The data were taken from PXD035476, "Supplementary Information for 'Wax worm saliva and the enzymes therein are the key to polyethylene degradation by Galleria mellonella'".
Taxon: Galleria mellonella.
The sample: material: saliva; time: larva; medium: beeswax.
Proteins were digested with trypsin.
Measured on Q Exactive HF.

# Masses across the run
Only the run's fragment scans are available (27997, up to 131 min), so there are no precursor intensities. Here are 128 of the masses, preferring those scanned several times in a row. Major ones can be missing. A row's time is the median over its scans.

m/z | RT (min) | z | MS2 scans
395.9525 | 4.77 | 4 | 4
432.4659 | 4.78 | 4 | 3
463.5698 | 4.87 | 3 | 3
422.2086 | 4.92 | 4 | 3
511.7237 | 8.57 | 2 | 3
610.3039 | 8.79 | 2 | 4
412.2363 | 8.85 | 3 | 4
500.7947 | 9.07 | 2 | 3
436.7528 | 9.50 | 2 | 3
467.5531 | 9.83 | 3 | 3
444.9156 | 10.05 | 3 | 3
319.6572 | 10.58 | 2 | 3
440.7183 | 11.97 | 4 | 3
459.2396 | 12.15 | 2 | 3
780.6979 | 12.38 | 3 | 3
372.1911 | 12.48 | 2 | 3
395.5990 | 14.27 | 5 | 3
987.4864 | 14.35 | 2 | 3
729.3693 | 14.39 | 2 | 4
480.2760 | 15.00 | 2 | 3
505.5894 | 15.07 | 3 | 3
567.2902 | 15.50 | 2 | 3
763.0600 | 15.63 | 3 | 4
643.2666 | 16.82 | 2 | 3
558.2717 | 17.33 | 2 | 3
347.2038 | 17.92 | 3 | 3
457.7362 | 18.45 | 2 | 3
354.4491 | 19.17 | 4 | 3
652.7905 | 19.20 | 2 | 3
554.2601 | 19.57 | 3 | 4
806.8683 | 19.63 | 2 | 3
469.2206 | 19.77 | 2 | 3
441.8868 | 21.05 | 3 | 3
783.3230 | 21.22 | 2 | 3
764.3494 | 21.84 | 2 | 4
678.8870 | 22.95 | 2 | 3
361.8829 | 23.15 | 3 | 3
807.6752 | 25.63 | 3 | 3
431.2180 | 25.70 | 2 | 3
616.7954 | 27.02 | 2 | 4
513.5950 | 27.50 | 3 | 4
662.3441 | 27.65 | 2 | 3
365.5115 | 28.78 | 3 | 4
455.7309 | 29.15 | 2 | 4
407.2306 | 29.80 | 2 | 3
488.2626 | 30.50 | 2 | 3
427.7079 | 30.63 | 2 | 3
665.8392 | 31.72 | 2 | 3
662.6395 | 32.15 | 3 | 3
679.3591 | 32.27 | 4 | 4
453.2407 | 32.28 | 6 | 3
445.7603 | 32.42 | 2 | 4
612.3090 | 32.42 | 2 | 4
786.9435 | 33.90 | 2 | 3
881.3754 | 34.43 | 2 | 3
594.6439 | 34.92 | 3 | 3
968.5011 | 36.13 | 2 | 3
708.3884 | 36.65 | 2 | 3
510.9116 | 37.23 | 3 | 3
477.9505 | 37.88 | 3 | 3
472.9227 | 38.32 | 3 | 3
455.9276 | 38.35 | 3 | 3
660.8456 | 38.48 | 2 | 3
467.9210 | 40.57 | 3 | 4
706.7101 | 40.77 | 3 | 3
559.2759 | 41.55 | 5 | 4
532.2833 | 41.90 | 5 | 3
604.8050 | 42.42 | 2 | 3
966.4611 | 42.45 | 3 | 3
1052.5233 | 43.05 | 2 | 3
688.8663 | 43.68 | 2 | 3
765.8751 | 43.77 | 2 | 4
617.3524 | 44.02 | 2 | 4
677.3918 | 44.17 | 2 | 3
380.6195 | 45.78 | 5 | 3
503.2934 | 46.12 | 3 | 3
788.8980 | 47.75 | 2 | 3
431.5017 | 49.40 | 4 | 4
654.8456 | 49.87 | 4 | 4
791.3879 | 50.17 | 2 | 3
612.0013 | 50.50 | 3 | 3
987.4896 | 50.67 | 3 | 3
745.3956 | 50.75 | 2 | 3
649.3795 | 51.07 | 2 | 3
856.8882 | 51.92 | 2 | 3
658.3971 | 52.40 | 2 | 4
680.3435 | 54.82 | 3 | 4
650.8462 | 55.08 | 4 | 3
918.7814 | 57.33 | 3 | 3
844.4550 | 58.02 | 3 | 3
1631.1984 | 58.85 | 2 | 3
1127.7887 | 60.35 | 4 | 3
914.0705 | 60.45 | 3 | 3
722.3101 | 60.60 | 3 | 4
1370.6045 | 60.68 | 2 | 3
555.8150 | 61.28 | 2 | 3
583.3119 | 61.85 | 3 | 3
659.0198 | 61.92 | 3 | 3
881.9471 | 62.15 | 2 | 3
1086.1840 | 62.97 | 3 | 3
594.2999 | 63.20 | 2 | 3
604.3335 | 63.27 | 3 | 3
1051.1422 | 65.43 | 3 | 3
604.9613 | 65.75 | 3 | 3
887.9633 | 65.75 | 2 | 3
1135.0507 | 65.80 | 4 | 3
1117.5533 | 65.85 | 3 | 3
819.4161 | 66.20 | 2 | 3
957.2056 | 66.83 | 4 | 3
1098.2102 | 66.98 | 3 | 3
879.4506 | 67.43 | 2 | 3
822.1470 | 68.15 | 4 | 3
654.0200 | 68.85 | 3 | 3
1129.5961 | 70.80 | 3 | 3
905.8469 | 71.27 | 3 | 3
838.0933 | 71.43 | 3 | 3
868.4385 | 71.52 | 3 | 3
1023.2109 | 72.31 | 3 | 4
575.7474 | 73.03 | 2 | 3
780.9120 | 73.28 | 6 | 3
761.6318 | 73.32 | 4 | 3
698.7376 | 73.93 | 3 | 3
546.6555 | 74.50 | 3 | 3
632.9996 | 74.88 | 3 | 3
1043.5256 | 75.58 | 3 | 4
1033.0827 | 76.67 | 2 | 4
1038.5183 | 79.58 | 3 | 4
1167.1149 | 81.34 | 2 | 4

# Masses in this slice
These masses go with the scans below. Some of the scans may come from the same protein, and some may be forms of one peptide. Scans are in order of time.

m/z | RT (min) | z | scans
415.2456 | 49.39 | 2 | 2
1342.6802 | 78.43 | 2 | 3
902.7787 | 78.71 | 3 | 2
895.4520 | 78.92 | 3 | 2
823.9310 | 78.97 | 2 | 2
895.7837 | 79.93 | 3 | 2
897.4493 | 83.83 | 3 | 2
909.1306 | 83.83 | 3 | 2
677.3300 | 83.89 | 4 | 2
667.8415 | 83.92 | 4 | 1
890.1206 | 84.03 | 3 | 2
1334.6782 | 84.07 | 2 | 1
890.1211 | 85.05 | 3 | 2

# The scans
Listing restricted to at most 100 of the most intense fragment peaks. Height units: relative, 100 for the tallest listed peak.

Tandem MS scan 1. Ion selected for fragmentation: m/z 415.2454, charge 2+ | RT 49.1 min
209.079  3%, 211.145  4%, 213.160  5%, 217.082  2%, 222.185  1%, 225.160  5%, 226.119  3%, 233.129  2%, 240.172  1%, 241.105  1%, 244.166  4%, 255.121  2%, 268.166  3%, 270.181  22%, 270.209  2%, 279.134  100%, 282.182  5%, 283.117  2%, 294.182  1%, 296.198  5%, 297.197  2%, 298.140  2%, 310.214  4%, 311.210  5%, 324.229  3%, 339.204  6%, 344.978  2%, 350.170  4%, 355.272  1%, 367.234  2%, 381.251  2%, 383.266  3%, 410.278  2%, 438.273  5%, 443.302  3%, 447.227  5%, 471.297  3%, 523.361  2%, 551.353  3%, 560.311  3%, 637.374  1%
Hits:
#1 GIVLPAPY	fairly high
Source protein: Arylphorin (LOC113516268, Q24995)
Marked peaks: {"279.13": "y2", "270.18": "b3", "447.23": "y4", "213.16": "internal-IV", "282.18": "internal-LPA", "211.15": "internal-LP", "350.17": "y3", "310.21": "internal-VLP", "383.27": "b4", "551.35": "b6", "560.31": "y5", "381.25": "internal-VLPA", "523.36": "a6", "355.27": "a4"}

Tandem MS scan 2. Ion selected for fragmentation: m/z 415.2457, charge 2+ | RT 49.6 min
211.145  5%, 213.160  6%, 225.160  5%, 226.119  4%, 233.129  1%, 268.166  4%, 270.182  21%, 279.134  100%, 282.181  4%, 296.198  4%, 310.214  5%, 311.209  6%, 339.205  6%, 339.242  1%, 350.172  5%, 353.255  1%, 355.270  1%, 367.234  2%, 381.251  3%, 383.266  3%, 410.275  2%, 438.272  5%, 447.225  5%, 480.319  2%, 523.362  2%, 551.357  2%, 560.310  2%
The same precursor as scan 1. Shared peaks include that scan's b3, b4, b6, y2, y3, y4 and y5.
Hits:
#1 GIVLPAPY	fairly high
Source protein: Arylphorin (LOC113516268, Q24995)
Marked peaks: {"279.13": "y2", "270.18": "b3", "213.16": "internal-IV", "447.23": "y4", "350.17": "y3", "211.15": "internal-LP", "310.21": "internal-VLP", "282.18": "internal-LPA", "381.25": "internal-VLPA", "383.27": "b4", "551.36": "b6", "560.31": "y5", "523.36": "a6", "480.32": "b5", "355.27": "a4"}

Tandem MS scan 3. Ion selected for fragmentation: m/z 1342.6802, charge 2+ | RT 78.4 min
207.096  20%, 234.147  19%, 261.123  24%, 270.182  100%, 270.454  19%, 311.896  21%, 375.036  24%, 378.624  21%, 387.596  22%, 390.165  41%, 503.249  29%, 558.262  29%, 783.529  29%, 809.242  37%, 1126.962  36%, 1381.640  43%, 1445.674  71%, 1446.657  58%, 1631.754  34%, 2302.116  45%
Hits:
#1 GIVLPAPYEIWPEYFM(+15.99)NSDVLSK	low
Source protein: Arylphorin (LOC113516268, Q24995), if the peptide is right
Marked peaks: {"270.18": "b3", "1445.67": "y12", "1631.75": "y13", "558.26": "internal-PAPYE", "234.15": "y2"}

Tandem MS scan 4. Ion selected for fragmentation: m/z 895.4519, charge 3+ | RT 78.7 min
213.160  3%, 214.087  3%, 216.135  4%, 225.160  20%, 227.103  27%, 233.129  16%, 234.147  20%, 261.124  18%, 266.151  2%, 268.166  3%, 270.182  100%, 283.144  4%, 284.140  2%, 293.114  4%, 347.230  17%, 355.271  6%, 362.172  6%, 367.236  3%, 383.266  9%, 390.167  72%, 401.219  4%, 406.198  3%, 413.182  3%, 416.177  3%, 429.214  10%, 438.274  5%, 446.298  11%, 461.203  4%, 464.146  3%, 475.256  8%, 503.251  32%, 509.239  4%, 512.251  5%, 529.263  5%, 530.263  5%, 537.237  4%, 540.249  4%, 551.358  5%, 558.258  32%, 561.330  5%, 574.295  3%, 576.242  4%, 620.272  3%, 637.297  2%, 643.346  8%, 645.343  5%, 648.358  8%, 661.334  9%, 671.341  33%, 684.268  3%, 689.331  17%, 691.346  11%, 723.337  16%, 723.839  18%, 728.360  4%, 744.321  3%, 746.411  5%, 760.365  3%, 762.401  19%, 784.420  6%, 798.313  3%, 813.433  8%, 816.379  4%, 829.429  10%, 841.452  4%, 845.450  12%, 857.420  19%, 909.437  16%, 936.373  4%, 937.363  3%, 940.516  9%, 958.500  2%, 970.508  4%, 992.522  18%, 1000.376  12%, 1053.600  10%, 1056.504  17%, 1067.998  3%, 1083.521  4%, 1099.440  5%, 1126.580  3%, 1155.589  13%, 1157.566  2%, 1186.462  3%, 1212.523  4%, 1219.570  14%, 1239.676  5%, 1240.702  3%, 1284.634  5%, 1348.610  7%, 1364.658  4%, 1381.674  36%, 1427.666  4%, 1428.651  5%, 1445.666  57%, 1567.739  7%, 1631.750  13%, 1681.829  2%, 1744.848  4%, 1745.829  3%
Relative to scan 2, the neutral mass is about 1854.86 Da heavier. Recurring here: that scan's b3, b4 and b6.
Hits:
#1 GIVLPAPYEIWPEYFM(+15.99)NSDVLSK	high
Source protein: Arylphorin (LOC113516268, Q24995)
Marked peaks: {"270.18": "b3", "390.17": "internal-PYE", "1445.67": "y12", "1381.67": "y12-CH4SO", "671.34": "internal-PAPYEI", "503.25": "internal-PYEI", "558.26": "internal-PAPYE", "234.15": "y2", "762.40": "y7", "723.84": "y12^2 iso1", "689.33": "internal-PYEIW", "347.23": "y3", "1056.50": "y9", "723.34": "y12^2", "909.44": "y8", "1219.57": "y10", "1631.75": "y13", "446.30": "y4", "429.21": "internal-EIW", "1053.60": "b10", "383.27": "b4", "940.52": "b9", "648.36": "y6", "1567.74": "y13-CH4SO", "1348.61": "y11", "355.27": "a4", "551.36": "b6", "1239.68": "b11", "561.33": "y5", "1428.65": "y12-NH3", "537.24": "internal-PEYF", "1427.67": "y12-H2O", "461.20": "internal-APYE", "816.38": "y13^2", "216.14": "y2-H2O", "464.15": "internal-M(+15.99)NSD", "416.18": "internal-NSDV", "798.31": "internal-PEYFM(+15.99)N", "684.27": "internal-PEYFM(+15.99)", "413.18": "internal-WPE", "406.20": "internal-YEI", "266.15": "internal-PAP"}

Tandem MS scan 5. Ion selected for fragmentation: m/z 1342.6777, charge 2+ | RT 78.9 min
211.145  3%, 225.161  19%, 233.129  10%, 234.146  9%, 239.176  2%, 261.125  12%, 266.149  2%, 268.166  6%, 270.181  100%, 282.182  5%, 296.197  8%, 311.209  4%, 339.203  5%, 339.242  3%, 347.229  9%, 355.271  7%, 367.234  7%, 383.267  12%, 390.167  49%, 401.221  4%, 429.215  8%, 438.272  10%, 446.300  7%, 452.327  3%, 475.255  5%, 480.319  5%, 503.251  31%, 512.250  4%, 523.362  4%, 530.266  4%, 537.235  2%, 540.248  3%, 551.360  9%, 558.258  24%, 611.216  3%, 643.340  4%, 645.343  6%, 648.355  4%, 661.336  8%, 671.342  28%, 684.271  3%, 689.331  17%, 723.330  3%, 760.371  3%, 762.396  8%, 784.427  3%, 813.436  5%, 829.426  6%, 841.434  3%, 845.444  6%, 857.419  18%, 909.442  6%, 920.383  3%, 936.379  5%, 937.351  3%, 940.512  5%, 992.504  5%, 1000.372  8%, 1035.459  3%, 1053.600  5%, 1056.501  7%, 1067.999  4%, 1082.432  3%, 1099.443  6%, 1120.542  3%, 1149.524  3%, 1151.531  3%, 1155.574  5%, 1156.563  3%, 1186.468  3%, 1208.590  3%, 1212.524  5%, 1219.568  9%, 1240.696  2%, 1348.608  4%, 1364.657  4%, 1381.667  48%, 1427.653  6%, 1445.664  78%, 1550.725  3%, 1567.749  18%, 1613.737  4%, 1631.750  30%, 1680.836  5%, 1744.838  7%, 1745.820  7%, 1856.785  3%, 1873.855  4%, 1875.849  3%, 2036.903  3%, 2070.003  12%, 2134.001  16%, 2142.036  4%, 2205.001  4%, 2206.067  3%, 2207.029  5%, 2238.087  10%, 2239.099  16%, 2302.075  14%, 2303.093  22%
Same neutral mass as scan 4, at another charge and at about the same time. Shared peaks include that scan's y7, y8, y9, y10, y11, y12, y12^2 and y13.
Hits:
#1 GIVLPAPYEIWPEYFM(+15.99)NSDVLSK	high
Source protein: Arylphorin (LOC113516268, Q24995)
Marked peaks: {"270.18": "b3", "1445.66": "y12", "390.17": "internal-PYE", "1381.67": "y12-CH4SO", "503.25": "internal-PYEI", "1631.75": "y13", "671.34": "internal-PAPYEI", "558.26": "internal-PAPYE", "2303.09": "y19 iso1", "1567.75": "y13-CH4SO", "689.33": "internal-PYEIW", "2134.00": "y17", "2239.10": "y19-CH4SO iso1", "2302.08": "y19", "383.27": "b4", "2238.09": "y19-CH4SO", "1219.57": "y10", "347.23": "y3", "234.15": "y2", "551.36": "b6", "429.22": "internal-EIW", "762.40": "y7", "1056.50": "y9", "1744.84": "y14", "355.27": "a4", "446.30": "y4", "1427.65": "y12-H2O", "909.44": "y8", "940.51": "b9", "480.32": "b5", "992.50": "y9-CH4SO", "1680.84": "y14-CH4SO", "1053.60": "b10", "282.18": "internal-LPA", "1155.57": "y10-CH4SO", "1348.61": "y11", "1613.74": "y13-H2O", "1873.86": "y15", "2205.00": "y18", "523.36": "a6", "648.36": "y6", "2036.90": "y16", "684.27": "internal-PEYFM(+15.99)", "1151.53": "y19^2", "723.33": "y12^2", "266.15": "internal-PAP", "537.24": "internal-PEYF"}

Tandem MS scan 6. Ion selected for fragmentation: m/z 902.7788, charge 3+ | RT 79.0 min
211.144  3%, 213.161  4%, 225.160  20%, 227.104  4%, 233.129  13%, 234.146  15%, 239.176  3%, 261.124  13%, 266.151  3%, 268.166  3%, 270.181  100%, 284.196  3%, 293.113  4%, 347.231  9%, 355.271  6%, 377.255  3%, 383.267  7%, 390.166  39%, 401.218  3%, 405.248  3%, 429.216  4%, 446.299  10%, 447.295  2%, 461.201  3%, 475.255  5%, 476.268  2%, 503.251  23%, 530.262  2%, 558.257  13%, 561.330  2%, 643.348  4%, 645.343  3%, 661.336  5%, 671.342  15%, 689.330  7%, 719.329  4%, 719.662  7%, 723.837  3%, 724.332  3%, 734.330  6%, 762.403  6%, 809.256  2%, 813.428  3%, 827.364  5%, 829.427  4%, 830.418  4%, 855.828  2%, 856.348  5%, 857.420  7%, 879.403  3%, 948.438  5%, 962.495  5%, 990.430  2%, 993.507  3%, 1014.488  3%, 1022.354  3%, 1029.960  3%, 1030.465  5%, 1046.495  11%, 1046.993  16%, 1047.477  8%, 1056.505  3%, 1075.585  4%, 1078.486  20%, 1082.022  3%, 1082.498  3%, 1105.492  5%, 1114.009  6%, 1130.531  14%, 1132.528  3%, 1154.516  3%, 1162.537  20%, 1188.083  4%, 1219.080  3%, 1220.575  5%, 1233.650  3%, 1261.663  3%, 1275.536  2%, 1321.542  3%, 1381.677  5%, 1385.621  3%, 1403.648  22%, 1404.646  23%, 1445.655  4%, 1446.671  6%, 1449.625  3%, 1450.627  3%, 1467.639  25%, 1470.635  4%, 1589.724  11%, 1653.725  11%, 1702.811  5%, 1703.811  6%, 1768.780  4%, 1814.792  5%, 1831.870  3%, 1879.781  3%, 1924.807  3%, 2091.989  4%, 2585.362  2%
Against scan 5, this peptide measures about 21.97 Da heavier. Recurring here: scan 5's b3, b4, y2, y3, y4, y7 and y9. Moved by the same mass, divided by the ion's charge: that scan's y12 to 1467.64, y12^2 to 734.33, y13 to 1653.73, y19^2 to 1162.54.
Hits:
#1 GIVLPAPYEIWPEYFM(+15.99)NSDVLSK + a sodium ion in place of a proton (+21.982 Da) (site open)	fairly high
Source protein: Arylphorin (LOC113516268, Q24995)
Marked peaks: {"270.18": "b3", "390.17": "internal-PYE", "1467.64": "y12", "503.25": "internal-PYEI", "1404.65": "y12-CH4SO iso1", "1403.65": "y12-CH4SO", "1162.54": "y19^2", "1078.49": "y17^2", "1046.99": "y17-CH4SO^2 iso1", "671.34": "internal-PAPYEI", "234.15": "y2", "1130.53": "y19-CH4SO^2", "558.26": "internal-PAPYE", "1589.72": "y13-CH4SO", "1046.50": "y17-CH4SO^2", "1653.73": "y13", "446.30": "y4", "347.23": "y3", "383.27": "b4", "689.33": "internal-PYEIW", "355.27": "a4", "1114.01": "y18^2", "1703.81": "y14-CH4SO iso1", "734.33": "y12^2", "762.40": "y7", "827.36": "y13^2", "948.44": "y15^2", "1105.49": "y18-NH3^2", "1702.81": "y14-CH4SO", "1030.47": "y16^2 iso1", "429.22": "internal-EIW", "2091.99": "y17-CH4SO", "1831.87": "y15-CH4SO", "1219.08": "y20^2", "266.15": "internal-PAP", "1056.51": "y9", "1450.63": "y12-NH3", "1029.96": "y16^2", "1449.63": "y12-H2O", "561.33": "y5"}

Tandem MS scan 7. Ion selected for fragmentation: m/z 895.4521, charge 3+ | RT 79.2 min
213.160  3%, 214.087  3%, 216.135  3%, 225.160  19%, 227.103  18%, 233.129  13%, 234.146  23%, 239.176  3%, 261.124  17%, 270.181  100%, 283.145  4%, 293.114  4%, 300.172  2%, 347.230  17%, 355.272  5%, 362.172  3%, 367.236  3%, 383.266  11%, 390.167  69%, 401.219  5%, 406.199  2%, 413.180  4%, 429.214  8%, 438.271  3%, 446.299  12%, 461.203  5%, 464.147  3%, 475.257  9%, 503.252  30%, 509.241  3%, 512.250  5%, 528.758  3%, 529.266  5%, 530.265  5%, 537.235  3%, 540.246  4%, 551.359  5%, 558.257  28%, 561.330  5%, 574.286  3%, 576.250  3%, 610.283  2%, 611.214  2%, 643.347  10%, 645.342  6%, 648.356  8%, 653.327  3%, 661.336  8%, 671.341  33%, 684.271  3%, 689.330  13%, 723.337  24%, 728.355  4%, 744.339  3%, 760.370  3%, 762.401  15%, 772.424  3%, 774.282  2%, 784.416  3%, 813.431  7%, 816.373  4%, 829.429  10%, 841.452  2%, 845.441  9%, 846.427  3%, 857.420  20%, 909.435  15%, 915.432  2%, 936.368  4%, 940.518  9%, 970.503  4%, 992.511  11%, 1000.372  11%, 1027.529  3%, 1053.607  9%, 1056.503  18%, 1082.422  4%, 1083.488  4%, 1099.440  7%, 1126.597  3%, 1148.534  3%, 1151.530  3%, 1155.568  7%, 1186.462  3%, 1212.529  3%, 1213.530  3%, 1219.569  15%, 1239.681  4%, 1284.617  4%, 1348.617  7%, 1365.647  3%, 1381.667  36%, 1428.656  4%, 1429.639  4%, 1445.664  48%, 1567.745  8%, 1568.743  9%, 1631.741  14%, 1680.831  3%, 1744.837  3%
Same precursor as scan 4. Shared peaks include that scan's y8, y9, y10, y11, y12, y12^2, y13 and y13^2.
Hits:
#1 GIVLPAPYEIWPEYFM(+15.99)NSDVLSK	high
Source protein: Arylphorin (LOC113516268, Q24995)
Marked peaks: {"270.18": "b3", "390.17": "internal-PYE", "1445.66": "y12", "1381.67": "y12-CH4SO", "671.34": "internal-PAPYEI", "503.25": "internal-PYEI", "558.26": "internal-PAPYE", "723.34": "y12^2", "234.15": "y2", "1056.50": "y9", "347.23": "y3", "1219.57": "y10", "762.40": "y7", "909.44": "y8", "1631.74": "y13", "689.33": "internal-PYEIW", "446.30": "y4", "992.51": "y9-CH4SO", "383.27": "b4", "940.52": "b9", "1568.74": "y13-CH4SO iso1", "845.44": "y8-CH4SO", "1053.61": "b10", "1567.75": "y13-CH4SO", "648.36": "y6", "429.21": "internal-EIW", "1348.62": "y11", "1155.57": "y10-CH4SO", "551.36": "b6", "461.20": "internal-APYE", "355.27": "a4", "561.33": "y5", "816.37": "y13^2", "1428.66": "y12-NH3", "413.18": "internal-WPE", "1239.68": "b11", "1284.62": "y11-CH4SO", "464.15": "internal-M(+15.99)NSD", "576.25": "internal-WPEY", "216.14": "y2-H2O", "537.24": "internal-PEYF", "1744.84": "y14", "684.27": "internal-PEYFM(+15.99)", "1151.53": "y19^2", "528.76": "y9^2", "1680.83": "y14-CH4SO", "406.20": "internal-YEI", "610.28": "y10^2"}

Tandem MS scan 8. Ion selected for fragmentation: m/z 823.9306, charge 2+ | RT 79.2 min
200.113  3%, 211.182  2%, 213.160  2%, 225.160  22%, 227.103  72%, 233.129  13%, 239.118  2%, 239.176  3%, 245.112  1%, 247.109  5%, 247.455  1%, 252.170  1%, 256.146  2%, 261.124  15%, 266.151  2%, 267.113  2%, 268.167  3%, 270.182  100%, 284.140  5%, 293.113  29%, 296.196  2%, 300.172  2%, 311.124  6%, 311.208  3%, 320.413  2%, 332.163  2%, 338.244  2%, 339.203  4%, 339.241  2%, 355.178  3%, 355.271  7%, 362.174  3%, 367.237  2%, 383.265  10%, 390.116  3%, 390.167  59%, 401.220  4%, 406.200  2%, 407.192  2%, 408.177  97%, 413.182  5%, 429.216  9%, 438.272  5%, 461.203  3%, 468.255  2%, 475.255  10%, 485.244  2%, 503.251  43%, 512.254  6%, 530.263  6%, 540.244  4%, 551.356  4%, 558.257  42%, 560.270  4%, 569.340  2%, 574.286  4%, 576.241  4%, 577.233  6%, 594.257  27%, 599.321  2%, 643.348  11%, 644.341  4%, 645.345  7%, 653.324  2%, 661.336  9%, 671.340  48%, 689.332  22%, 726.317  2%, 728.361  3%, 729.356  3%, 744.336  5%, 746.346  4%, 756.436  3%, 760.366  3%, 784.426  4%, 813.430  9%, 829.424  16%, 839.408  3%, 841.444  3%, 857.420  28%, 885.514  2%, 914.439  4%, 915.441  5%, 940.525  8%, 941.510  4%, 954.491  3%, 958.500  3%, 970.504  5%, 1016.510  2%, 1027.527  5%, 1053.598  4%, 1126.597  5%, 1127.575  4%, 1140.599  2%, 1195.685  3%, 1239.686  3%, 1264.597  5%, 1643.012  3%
Relative to scan 2, the neutral mass is about 817.37 Da heavier. Shared peaks include scan 2's b3, b4 and b6. Moved by the same mass: scan 2's y4 to 1264.60 (y10 here).
Hits:
#1 GIVLPAPYEIWPEY	high
Source protein: Arylphorin (LOC113516268, Q24995)
Marked peaks: {"270.18": "b3", "408.18": "y3", "390.17": "y3-H2O", "671.34": "internal-PAPYEI", "503.25": "internal-PYEI", "558.26": "internal-PAPYE", "293.11": "y2-H2O", "594.26": "y4", "689.33": "y5-H2O", "383.27": "b4", "429.22": "internal-EIW", "355.27": "a4", "311.12": "y2", "1264.60": "y10", "413.18": "internal-WPE", "551.36": "b6", "1053.60": "b10", "576.24": "y4-H2O", "461.20": "internal-APYE", "1239.69": "b11", "266.15": "internal-PAP", "406.20": "internal-YEI", "332.16": "internal-APY", "252.17": "b3-H2O"}

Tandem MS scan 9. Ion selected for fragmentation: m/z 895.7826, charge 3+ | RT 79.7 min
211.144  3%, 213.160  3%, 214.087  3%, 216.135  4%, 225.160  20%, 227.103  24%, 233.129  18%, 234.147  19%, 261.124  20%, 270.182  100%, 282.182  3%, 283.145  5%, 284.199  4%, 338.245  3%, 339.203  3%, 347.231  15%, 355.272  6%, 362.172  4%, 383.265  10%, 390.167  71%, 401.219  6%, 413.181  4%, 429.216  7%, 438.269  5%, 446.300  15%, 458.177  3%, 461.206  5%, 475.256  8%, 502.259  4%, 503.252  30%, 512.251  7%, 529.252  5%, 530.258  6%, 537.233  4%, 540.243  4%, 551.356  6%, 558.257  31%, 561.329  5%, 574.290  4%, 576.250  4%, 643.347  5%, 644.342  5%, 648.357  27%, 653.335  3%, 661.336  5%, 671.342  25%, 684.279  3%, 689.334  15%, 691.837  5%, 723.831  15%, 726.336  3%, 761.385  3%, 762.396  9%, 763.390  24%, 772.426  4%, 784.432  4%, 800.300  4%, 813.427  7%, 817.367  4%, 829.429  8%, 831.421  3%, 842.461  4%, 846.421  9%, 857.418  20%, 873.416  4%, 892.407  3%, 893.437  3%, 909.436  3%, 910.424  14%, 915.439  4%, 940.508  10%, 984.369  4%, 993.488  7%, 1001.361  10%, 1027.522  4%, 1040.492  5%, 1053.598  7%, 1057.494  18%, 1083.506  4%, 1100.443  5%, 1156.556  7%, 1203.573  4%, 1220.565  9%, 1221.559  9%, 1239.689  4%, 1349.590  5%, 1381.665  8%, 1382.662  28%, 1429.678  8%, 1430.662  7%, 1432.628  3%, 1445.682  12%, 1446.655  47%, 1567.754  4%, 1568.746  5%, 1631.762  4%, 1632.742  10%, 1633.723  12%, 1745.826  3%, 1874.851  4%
Against scan 5, this peptide measures about 0.99 Da heavier. The peaks in common include scan 5's b4, b6, b9, b10, y2, y3, y4 and y6. Moved by the same mass: scan 5's y7 to 763.39, y8 to 910.42, y9 to 1057.49, y10 to 1220.57, y11 to 1349.59.
Hits:
#1 GIVLPAPYEIWPEYFM(+15.99)N(+0.98)SDVLSK	high
Source protein: Arylphorin (LOC113516268, Q24995)
Marked peaks: {"270.18": "b3", "390.17": "internal-PYE", "1446.66": "y12", "558.26": "internal-PAPYE", "503.25": "internal-PYEI", "1382.66": "y12-CH4SO", "648.36": "y6", "671.34": "internal-PAPYEI", "763.39": "y7", "234.15": "y2", "1057.49": "y9", "689.33": "internal-PYEIW", "347.23": "y3", "723.83": "y12^2", "446.30": "y4", "910.42": "y8", "940.51": "b9", "383.27": "b4", "1632.74": "y13", "1221.56": "y10 iso1", "1220.57": "y10", "846.42": "y8-CH4SO", "429.22": "internal-EIW", "1156.56": "y10-CH4SO", "1053.60": "b10", "993.49": "y9-CH4SO", "355.27": "a4", "551.36": "b6", "461.21": "internal-APYE", "1568.75": "y13-CH4SO", "529.25": "y9^2", "1349.59": "y11", "561.33": "y5", "413.18": "internal-WPE", "216.14": "y2-H2O", "576.25": "internal-WPEY", "1874.85": "y15", "1239.69": "b11", "873.42": "y14^2", "282.18": "internal-LPA", "458.18": "internal-YFM(+15.99)", "684.28": "internal-PEYFM(+15.99)", "1745.83": "y14", "892.41": "y8-H2O"}

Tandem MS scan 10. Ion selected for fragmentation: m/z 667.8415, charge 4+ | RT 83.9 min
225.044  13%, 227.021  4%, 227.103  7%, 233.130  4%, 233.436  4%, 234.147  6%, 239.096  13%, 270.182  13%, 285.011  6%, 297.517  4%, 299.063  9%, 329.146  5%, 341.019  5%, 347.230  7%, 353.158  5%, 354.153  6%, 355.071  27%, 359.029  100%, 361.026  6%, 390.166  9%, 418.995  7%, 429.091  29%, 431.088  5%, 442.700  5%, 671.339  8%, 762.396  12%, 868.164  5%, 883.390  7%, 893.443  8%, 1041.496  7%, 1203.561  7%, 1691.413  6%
Compared with scan 4, this peptide measures about 16.00 Da lighter. Shared peaks include that scan's b3, y2, y3 and y7. Shifted by that mass: that scan's y8 to 893.44, y10 to 1203.56.
Hits:
#1 GIVLPAPYEIWPEYFMNSDVLSK	fairly high
Source protein: Arylphorin (LOC113516268, Q24995)
Marked peaks: {"270.18": "b3", "762.40": "y7", "893.44": "y8", "347.23": "y3", "1203.56": "y10", "234.15": "y2"}

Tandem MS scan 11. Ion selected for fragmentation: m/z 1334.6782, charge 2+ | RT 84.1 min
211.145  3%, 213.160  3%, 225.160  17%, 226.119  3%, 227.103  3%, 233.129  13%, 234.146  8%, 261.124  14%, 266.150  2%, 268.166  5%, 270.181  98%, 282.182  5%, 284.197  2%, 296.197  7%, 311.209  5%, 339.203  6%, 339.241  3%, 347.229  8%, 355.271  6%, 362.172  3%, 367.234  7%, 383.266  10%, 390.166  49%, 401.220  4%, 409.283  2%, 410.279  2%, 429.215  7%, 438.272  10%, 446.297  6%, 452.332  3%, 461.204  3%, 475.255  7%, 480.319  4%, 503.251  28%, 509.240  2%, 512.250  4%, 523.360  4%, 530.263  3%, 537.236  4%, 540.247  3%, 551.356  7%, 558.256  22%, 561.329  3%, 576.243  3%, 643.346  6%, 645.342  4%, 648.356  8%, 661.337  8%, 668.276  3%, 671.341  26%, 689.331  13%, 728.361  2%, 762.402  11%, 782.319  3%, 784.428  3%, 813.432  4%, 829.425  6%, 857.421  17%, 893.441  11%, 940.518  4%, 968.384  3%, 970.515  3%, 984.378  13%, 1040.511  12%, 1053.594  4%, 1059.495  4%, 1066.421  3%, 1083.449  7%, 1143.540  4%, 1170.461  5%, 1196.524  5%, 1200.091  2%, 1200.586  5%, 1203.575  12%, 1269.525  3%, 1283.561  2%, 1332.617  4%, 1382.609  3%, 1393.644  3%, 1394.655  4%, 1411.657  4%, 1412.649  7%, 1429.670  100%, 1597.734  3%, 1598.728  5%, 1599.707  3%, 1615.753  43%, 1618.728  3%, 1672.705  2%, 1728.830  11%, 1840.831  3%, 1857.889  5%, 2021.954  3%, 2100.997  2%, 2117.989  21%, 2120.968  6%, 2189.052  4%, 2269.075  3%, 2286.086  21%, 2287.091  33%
The same neutral mass as scan 10, in a different charge state and at about the same time. Shared peaks include scan 10's b3, y2, y3, y7, y8 and y10.
Hits:
#1 GIVLPAPYEIWPEYFMNSDVLSK	high
Source protein: Arylphorin (LOC113516268, Q24995)
Marked peaks: {"1429.67": "y12", "270.18": "b3", "390.17": "internal-PYE", "1615.75": "y13", "2287.09": "y19 iso1", "503.25": "internal-PYEI", "671.34": "internal-PAPYEI", "558.26": "internal-PAPYE", "2286.09": "y19", "2117.99": "y17", "261.12": "internal-PY", "689.33": "internal-PYEIW", "233.13": "internal-PY-CO", "1040.51": "y9", "1203.58": "y10", "762.40": "y7", "1728.83": "y14", "893.44": "y8", "383.27": "b4", "234.15": "y2", "648.36": "y6", "347.23": "y3", "551.36": "b6", "429.22": "internal-EIW", "1412.65": "y12-NH3", "446.30": "y4", "355.27": "a4", "1200.59": "y20^2 iso1", "1598.73": "y13-NH3", "1857.89": "y15", "282.18": "internal-LPA", "523.36": "a6", "940.52": "b9", "537.24": "internal-PEYF", "480.32": "b5", "1411.66": "y12-H2O", "1143.54": "y19^2", "1332.62": "y11", "1059.50": "y17^2", "1053.59": "b10", "2189.05": "y18", "576.24": "internal-WPEY", "668.28": "internal-PEYFM", "211.15": "internal-LP", "561.33": "y5", "782.32": "internal-PEYFMN", "213.16": "internal-IV", "461.20": "internal-APYE", "2269.08": "y19-NH3", "227.10": "internal-PE", "1597.73": "y13-H2O", "1840.83": "y15-NH3", "266.15": "internal-PAP", "1200.09": "y20^2"}

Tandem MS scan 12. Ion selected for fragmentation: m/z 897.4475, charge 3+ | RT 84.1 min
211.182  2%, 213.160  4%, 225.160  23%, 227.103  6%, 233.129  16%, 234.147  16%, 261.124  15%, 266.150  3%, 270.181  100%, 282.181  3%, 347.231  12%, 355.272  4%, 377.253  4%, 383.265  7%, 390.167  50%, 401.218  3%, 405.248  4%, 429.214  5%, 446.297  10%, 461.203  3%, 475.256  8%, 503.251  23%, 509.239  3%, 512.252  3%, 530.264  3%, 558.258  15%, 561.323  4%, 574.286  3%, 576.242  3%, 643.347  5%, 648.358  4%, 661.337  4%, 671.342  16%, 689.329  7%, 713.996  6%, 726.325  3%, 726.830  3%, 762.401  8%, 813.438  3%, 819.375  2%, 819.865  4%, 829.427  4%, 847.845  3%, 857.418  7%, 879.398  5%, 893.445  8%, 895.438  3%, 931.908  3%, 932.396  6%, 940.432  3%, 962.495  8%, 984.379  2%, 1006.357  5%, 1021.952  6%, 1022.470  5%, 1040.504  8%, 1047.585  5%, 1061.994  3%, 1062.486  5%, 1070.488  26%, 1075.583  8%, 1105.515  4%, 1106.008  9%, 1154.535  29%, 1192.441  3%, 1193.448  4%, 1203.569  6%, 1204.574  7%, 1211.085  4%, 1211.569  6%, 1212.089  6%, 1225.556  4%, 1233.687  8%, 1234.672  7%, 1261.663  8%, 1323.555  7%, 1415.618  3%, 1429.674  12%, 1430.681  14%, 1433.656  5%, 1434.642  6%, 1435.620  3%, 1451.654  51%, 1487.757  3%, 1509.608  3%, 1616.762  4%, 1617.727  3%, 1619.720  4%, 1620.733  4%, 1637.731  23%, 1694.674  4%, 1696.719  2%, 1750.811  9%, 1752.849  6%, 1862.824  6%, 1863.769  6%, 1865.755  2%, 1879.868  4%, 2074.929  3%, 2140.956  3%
Compared with scan 6, this peptide measures about 15.99 Da lighter. Shared peaks include scan 6's b3, b4, y2, y3, y4, y5 and y7. Shifted by that mass, divided by the ion's charge: scan 6's y9 to 1040.50, y12 to 1451.65, y12^2 to 726.33, y13 to 1637.73, y13^2 to 819.38.
Hits:
#1 GIVLPAPYEIWPEYFMNSDVLSK with a sodium ion in place of a proton (+21.982 Da) (unlocalised)	fairly high
Source protein: Arylphorin (LOC113516268, Q24995)
Marked peaks: {"270.18": "b3", "1451.65": "y12", "390.17": "internal-PYE", "1154.54": "y19^2", "1070.49": "y17^2", "1637.73": "y13", "503.25": "internal-PYEI", "233.13": "internal-PY-CO", "671.34": "internal-PAPYEI", "234.15": "y2", "558.26": "internal-PAPYE", "261.12": "internal-PY", "347.23": "y3", "446.30": "y4", "1750.81": "y14", "1106.01": "y18^2", "893.45": "y8", "1040.50": "y9", "762.40": "y7", "383.27": "b4", "689.33": "internal-PYEIW", "1204.57": "y10 iso1", "1203.57": "y10", "1862.82": "y15-NH3", "1434.64": "y12-NH3", "1021.95": "y16^2", "1433.66": "y12-H2O", "429.21": "internal-EIW", "1620.73": "y13-H2O iso1", "1211.09": "y20^2", "1879.87": "y15", "648.36": "y6", "561.32": "y5", "355.27": "a4", "213.16": "internal-IV", "1619.72": "y13-H2O", "726.83": "y12^2 iso1", "726.33": "y12^2", "1487.76": "b13", "461.20": "internal-APYE", "931.91": "y15-NH3^2", "266.15": "internal-PAP", "512.25": "y9-NH3^2", "282.18": "internal-LPA", "940.43": "y15^2", "819.38": "y13^2"}

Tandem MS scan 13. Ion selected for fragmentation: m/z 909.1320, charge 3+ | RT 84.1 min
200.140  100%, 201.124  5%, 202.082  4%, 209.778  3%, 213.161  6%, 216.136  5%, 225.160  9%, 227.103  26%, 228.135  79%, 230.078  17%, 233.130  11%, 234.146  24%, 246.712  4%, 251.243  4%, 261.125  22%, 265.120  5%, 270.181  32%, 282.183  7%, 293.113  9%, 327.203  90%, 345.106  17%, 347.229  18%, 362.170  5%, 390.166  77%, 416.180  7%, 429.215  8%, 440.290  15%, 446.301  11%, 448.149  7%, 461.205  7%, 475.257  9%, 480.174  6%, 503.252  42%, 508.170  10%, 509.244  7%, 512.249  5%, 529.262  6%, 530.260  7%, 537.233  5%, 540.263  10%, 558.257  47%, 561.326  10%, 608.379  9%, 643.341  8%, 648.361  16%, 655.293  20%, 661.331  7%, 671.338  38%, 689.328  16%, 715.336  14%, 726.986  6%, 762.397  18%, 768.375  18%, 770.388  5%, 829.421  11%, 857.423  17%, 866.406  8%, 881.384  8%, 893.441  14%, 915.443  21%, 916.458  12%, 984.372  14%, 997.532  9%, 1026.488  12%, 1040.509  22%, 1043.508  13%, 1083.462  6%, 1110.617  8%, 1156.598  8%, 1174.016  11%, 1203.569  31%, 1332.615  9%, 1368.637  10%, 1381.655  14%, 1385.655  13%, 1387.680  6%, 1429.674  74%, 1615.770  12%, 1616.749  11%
Against scan 11, this peptide measures about 57.03 Da heavier. Shared peaks include scan 11's y6, y7, y8, y9, y10, y11, y12 and y13. Moved by the same mass: that scan's b4 to 440.29, b6 to 608.38, b9 to 997.53, b10 to 1110.62.
Hits:
#1 (+57.02)-GIVLPAPYEIWPEYFMNSDVLSK	medium
Source protein: Arylphorin (LOC113516268, Q24995), if the peptide is right
Marked peaks: {"200.14": "a2", "327.20": "b3", "228.14": "b2", "390.17": "internal-PYE", "1429.67": "y12", "558.26": "internal-PAPYE", "503.25": "internal-PYEI", "671.34": "internal-PAPYEI", "1203.57": "y10", "227.10": "internal-PE", "234.15": "y2", "1040.51": "y9", "261.13": "internal-PY", "347.23": "y3", "762.40": "y7", "648.36": "y6", "689.33": "internal-PYEIW", "440.29": "b4", "893.44": "y8", "715.34": "y12^2", "1615.77": "y13", "446.30": "y4", "233.13": "internal-PY-CO", "561.33": "y5", "1332.62": "y11", "997.53": "b9", "293.11": "internal-YE", "608.38": "b6", "1110.62": "b10", "429.22": "internal-EIW", "416.18": "internal-NSDV", "282.18": "internal-LPA", "448.15": "internal-MNSD", "461.21": "internal-APYE", "213.16": "internal-IV", "512.25": "y9-NH3^2", "216.14": "y2-H2O", "537.23": "internal-PEYF", "265.12": "internal-YE-CO", "201.12": "internal-LS", "202.08": "internal-NS"}

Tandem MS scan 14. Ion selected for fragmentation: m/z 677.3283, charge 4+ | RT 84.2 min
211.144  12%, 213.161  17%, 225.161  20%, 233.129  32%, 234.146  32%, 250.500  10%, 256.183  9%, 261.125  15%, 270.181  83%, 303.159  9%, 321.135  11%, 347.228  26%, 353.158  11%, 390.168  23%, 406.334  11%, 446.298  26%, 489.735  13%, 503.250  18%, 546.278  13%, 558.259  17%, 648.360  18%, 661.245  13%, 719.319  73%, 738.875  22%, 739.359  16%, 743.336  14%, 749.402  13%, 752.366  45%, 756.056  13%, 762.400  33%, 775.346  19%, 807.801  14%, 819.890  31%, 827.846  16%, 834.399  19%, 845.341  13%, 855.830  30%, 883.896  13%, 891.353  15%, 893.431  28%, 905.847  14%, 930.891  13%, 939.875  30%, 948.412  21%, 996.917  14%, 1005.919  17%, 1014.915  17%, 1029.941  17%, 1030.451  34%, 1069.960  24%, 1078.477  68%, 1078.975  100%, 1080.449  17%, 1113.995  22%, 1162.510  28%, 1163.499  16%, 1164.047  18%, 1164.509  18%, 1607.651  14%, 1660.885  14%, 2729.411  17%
Compared with scan 11, this peptide measures about 37.94 Da heavier. Recurring here: that scan's b3, y2, y3, y4, y6, y7 and y8. Shifted by that mass, divided by the ion's charge: that scan's y17^2 to 1078.48, y19^2 to 1162.51.
Hits:
#1 GIVLPAPYEIWPEYFMNSDVLSK + a calcium ion in place of two protons (+37.947 Da) (site open)	fairly high
Source protein: Arylphorin (LOC113516268, Q24995)
Marked peaks: {"1078.98": "y17^2 iso1", "270.18": "b3", "1078.48": "y17^2", "1030.45": "y16^2 iso1", "762.40": "y7", "234.15": "y2", "893.43": "y8", "1162.51": "y19^2", "446.30": "y4", "347.23": "y3", "1069.96": "y17-NH3^2", "390.17": "internal-PEY", "1114.00": "y18^2", "948.41": "y15^2", "648.36": "y6", "1029.94": "y16^2"}

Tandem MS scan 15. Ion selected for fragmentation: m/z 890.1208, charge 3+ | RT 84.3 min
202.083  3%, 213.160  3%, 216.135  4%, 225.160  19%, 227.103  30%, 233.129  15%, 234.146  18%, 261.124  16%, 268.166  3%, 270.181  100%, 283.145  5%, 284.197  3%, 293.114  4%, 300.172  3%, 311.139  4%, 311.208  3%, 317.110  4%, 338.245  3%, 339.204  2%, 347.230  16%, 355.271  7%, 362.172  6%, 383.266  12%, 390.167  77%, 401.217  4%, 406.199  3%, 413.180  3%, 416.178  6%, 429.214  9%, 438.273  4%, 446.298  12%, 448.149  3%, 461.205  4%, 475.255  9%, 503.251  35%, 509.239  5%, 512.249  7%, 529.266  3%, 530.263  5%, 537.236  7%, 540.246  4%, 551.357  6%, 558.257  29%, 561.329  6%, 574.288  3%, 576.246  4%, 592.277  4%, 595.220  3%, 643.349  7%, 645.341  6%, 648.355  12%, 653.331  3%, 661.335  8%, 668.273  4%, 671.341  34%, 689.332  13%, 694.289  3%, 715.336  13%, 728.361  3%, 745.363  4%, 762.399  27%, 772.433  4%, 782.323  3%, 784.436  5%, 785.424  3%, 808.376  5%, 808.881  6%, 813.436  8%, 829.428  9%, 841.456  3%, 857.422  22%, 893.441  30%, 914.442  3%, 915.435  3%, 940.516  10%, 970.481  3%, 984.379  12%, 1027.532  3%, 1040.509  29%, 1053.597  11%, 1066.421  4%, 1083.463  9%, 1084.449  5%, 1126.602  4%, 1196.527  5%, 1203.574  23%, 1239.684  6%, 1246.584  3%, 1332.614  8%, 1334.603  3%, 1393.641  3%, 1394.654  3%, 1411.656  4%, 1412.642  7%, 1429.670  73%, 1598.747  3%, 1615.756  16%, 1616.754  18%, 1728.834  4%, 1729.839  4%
Same neutral mass as scan 11, in a different charge state and at about the same time. Shared peaks include that scan's y7, y8, y9, y10, y11, y12, y13 and y14.
Hits:
#1 GIVLPAPYEIWPEYFMNSDVLSK	high
Source protein: Arylphorin (LOC113516268, Q24995)
Marked peaks: {"270.18": "b3", "390.17": "internal-PYE", "1429.67": "y12", "503.25": "internal-PYEI", "671.34": "internal-PAPYEI", "893.44": "y8", "227.10": "internal-PE", "558.26": "internal-PAPYE", "1040.51": "y9", "762.40": "y7", "1203.57": "y10", "234.15": "y2", "1616.75": "y13 iso1", "261.12": "internal-PY", "347.23": "y3", "1615.76": "y13", "233.13": "internal-PY-CO", "689.33": "internal-PYEIW", "715.34": "y12^2", "648.36": "y6", "383.27": "b4", "446.30": "y4", "1053.60": "b10", "940.52": "b9", "429.21": "internal-EIW", "1332.61": "y11", "355.27": "a4", "512.25": "y9-NH3^2", "537.24": "internal-PEYF", "1412.64": "y12-NH3", "561.33": "y5", "416.18": "internal-NSDV", "551.36": "b6", "1239.68": "b11", "808.88": "y13^2 iso1", "283.15": "internal-YF-CO", "808.38": "y13^2", "576.25": "internal-WPEY", "461.21": "internal-APYE", "317.11": "internal-NSD", "311.14": "internal-YF", "1729.84": "y14 iso1", "293.11": "internal-YE", "1411.66": "y12-H2O", "216.14": "y2-H2O", "1728.83": "y14", "668.27": "internal-PEYFM", "592.28": "internal-YEIW", "413.18": "internal-WPE", "782.32": "internal-PEYFMN", "406.20": "internal-YEI", "213.16": "internal-IV", "448.15": "internal-MNSD", "202.08": "internal-NS", "300.17": "internal-IW"}

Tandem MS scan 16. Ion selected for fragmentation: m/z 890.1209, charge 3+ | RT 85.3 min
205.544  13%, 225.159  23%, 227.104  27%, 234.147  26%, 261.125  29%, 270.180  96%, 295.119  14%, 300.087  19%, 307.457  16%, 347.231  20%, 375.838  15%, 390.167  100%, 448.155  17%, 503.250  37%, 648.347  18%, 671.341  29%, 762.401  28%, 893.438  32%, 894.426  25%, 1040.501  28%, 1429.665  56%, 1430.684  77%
The same precursor as scan 15. Shared peaks include scan 15's b3, y2, y3, y6, y7, y8, y9 and y12.
Hits:
#1 GIVLPAPYEIWPEYFMNSDVLSK	fairly high
Source protein: Arylphorin (LOC113516268, Q24995)
Marked peaks: {"390.17": "internal-PYE", "270.18": "b3", "1429.67": "y12", "503.25": "internal-PYEI", "893.44": "y8", "261.13": "internal-PY", "671.34": "internal-PAPYEI", "762.40": "y7", "1040.50": "y9", "227.10": "internal-PE", "234.15": "y2", "347.23": "y3", "648.35": "y6"}

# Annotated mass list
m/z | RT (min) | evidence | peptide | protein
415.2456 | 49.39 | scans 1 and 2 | GIVLPAPY | LOC113516268
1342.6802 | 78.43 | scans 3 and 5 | GIVLPAPYEIWPEYFM(+15.99)NSDVLSK | LOC113516268
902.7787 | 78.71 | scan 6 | GIVLPAPYEIWPEYFM(+15.99)NSDVLSK + a sodium ion in place of a proton (+21.982 Da) (site open) | LOC113516268
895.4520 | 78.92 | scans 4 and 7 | GIVLPAPYEIWPEYFM(+15.99)NSDVLSK | LOC113516268
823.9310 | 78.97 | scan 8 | GIVLPAPYEIWPEY | LOC113516268
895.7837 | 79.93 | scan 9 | GIVLPAPYEIWPEYFM(+15.99)N(+0.98)SDVLSK | LOC113516268
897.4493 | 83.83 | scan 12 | GIVLPAPYEIWPEYFMNSDVLSK and a sodium ion in place of a proton (+21.982 Da), position not fixed by the fragments | LOC113516268
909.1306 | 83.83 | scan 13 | (+57.02)-GIVLPAPYEIWPEYFMNSDVLSK (uncertain) | LOC113516268, if the peptide is right
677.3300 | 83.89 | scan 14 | GIVLPAPYEIWPEYFMNSDVLSK plus a calcium ion in place of two protons (+37.947 Da), site not determined | LOC113516268
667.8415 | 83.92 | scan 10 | GIVLPAPYEIWPEYFMNSDVLSK | LOC113516268
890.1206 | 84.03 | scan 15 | GIVLPAPYEIWPEYFMNSDVLSK | LOC113516268
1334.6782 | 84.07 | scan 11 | GIVLPAPYEIWPEYFMNSDVLSK | LOC113516268
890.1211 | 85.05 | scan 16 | GIVLPAPYEIWPEYFMNSDVLSK | LOC113516268

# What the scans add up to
- Scans 1, 2, 4, 5, 6, 7, 8, 9, 10, 11, 12, 14, 15 and 16: 3 peptides of Arylphorin (LOC113516268, Q24995). These scans cover residues 156-178 of its 702 residues. Scans 3 and 13 may belong here too.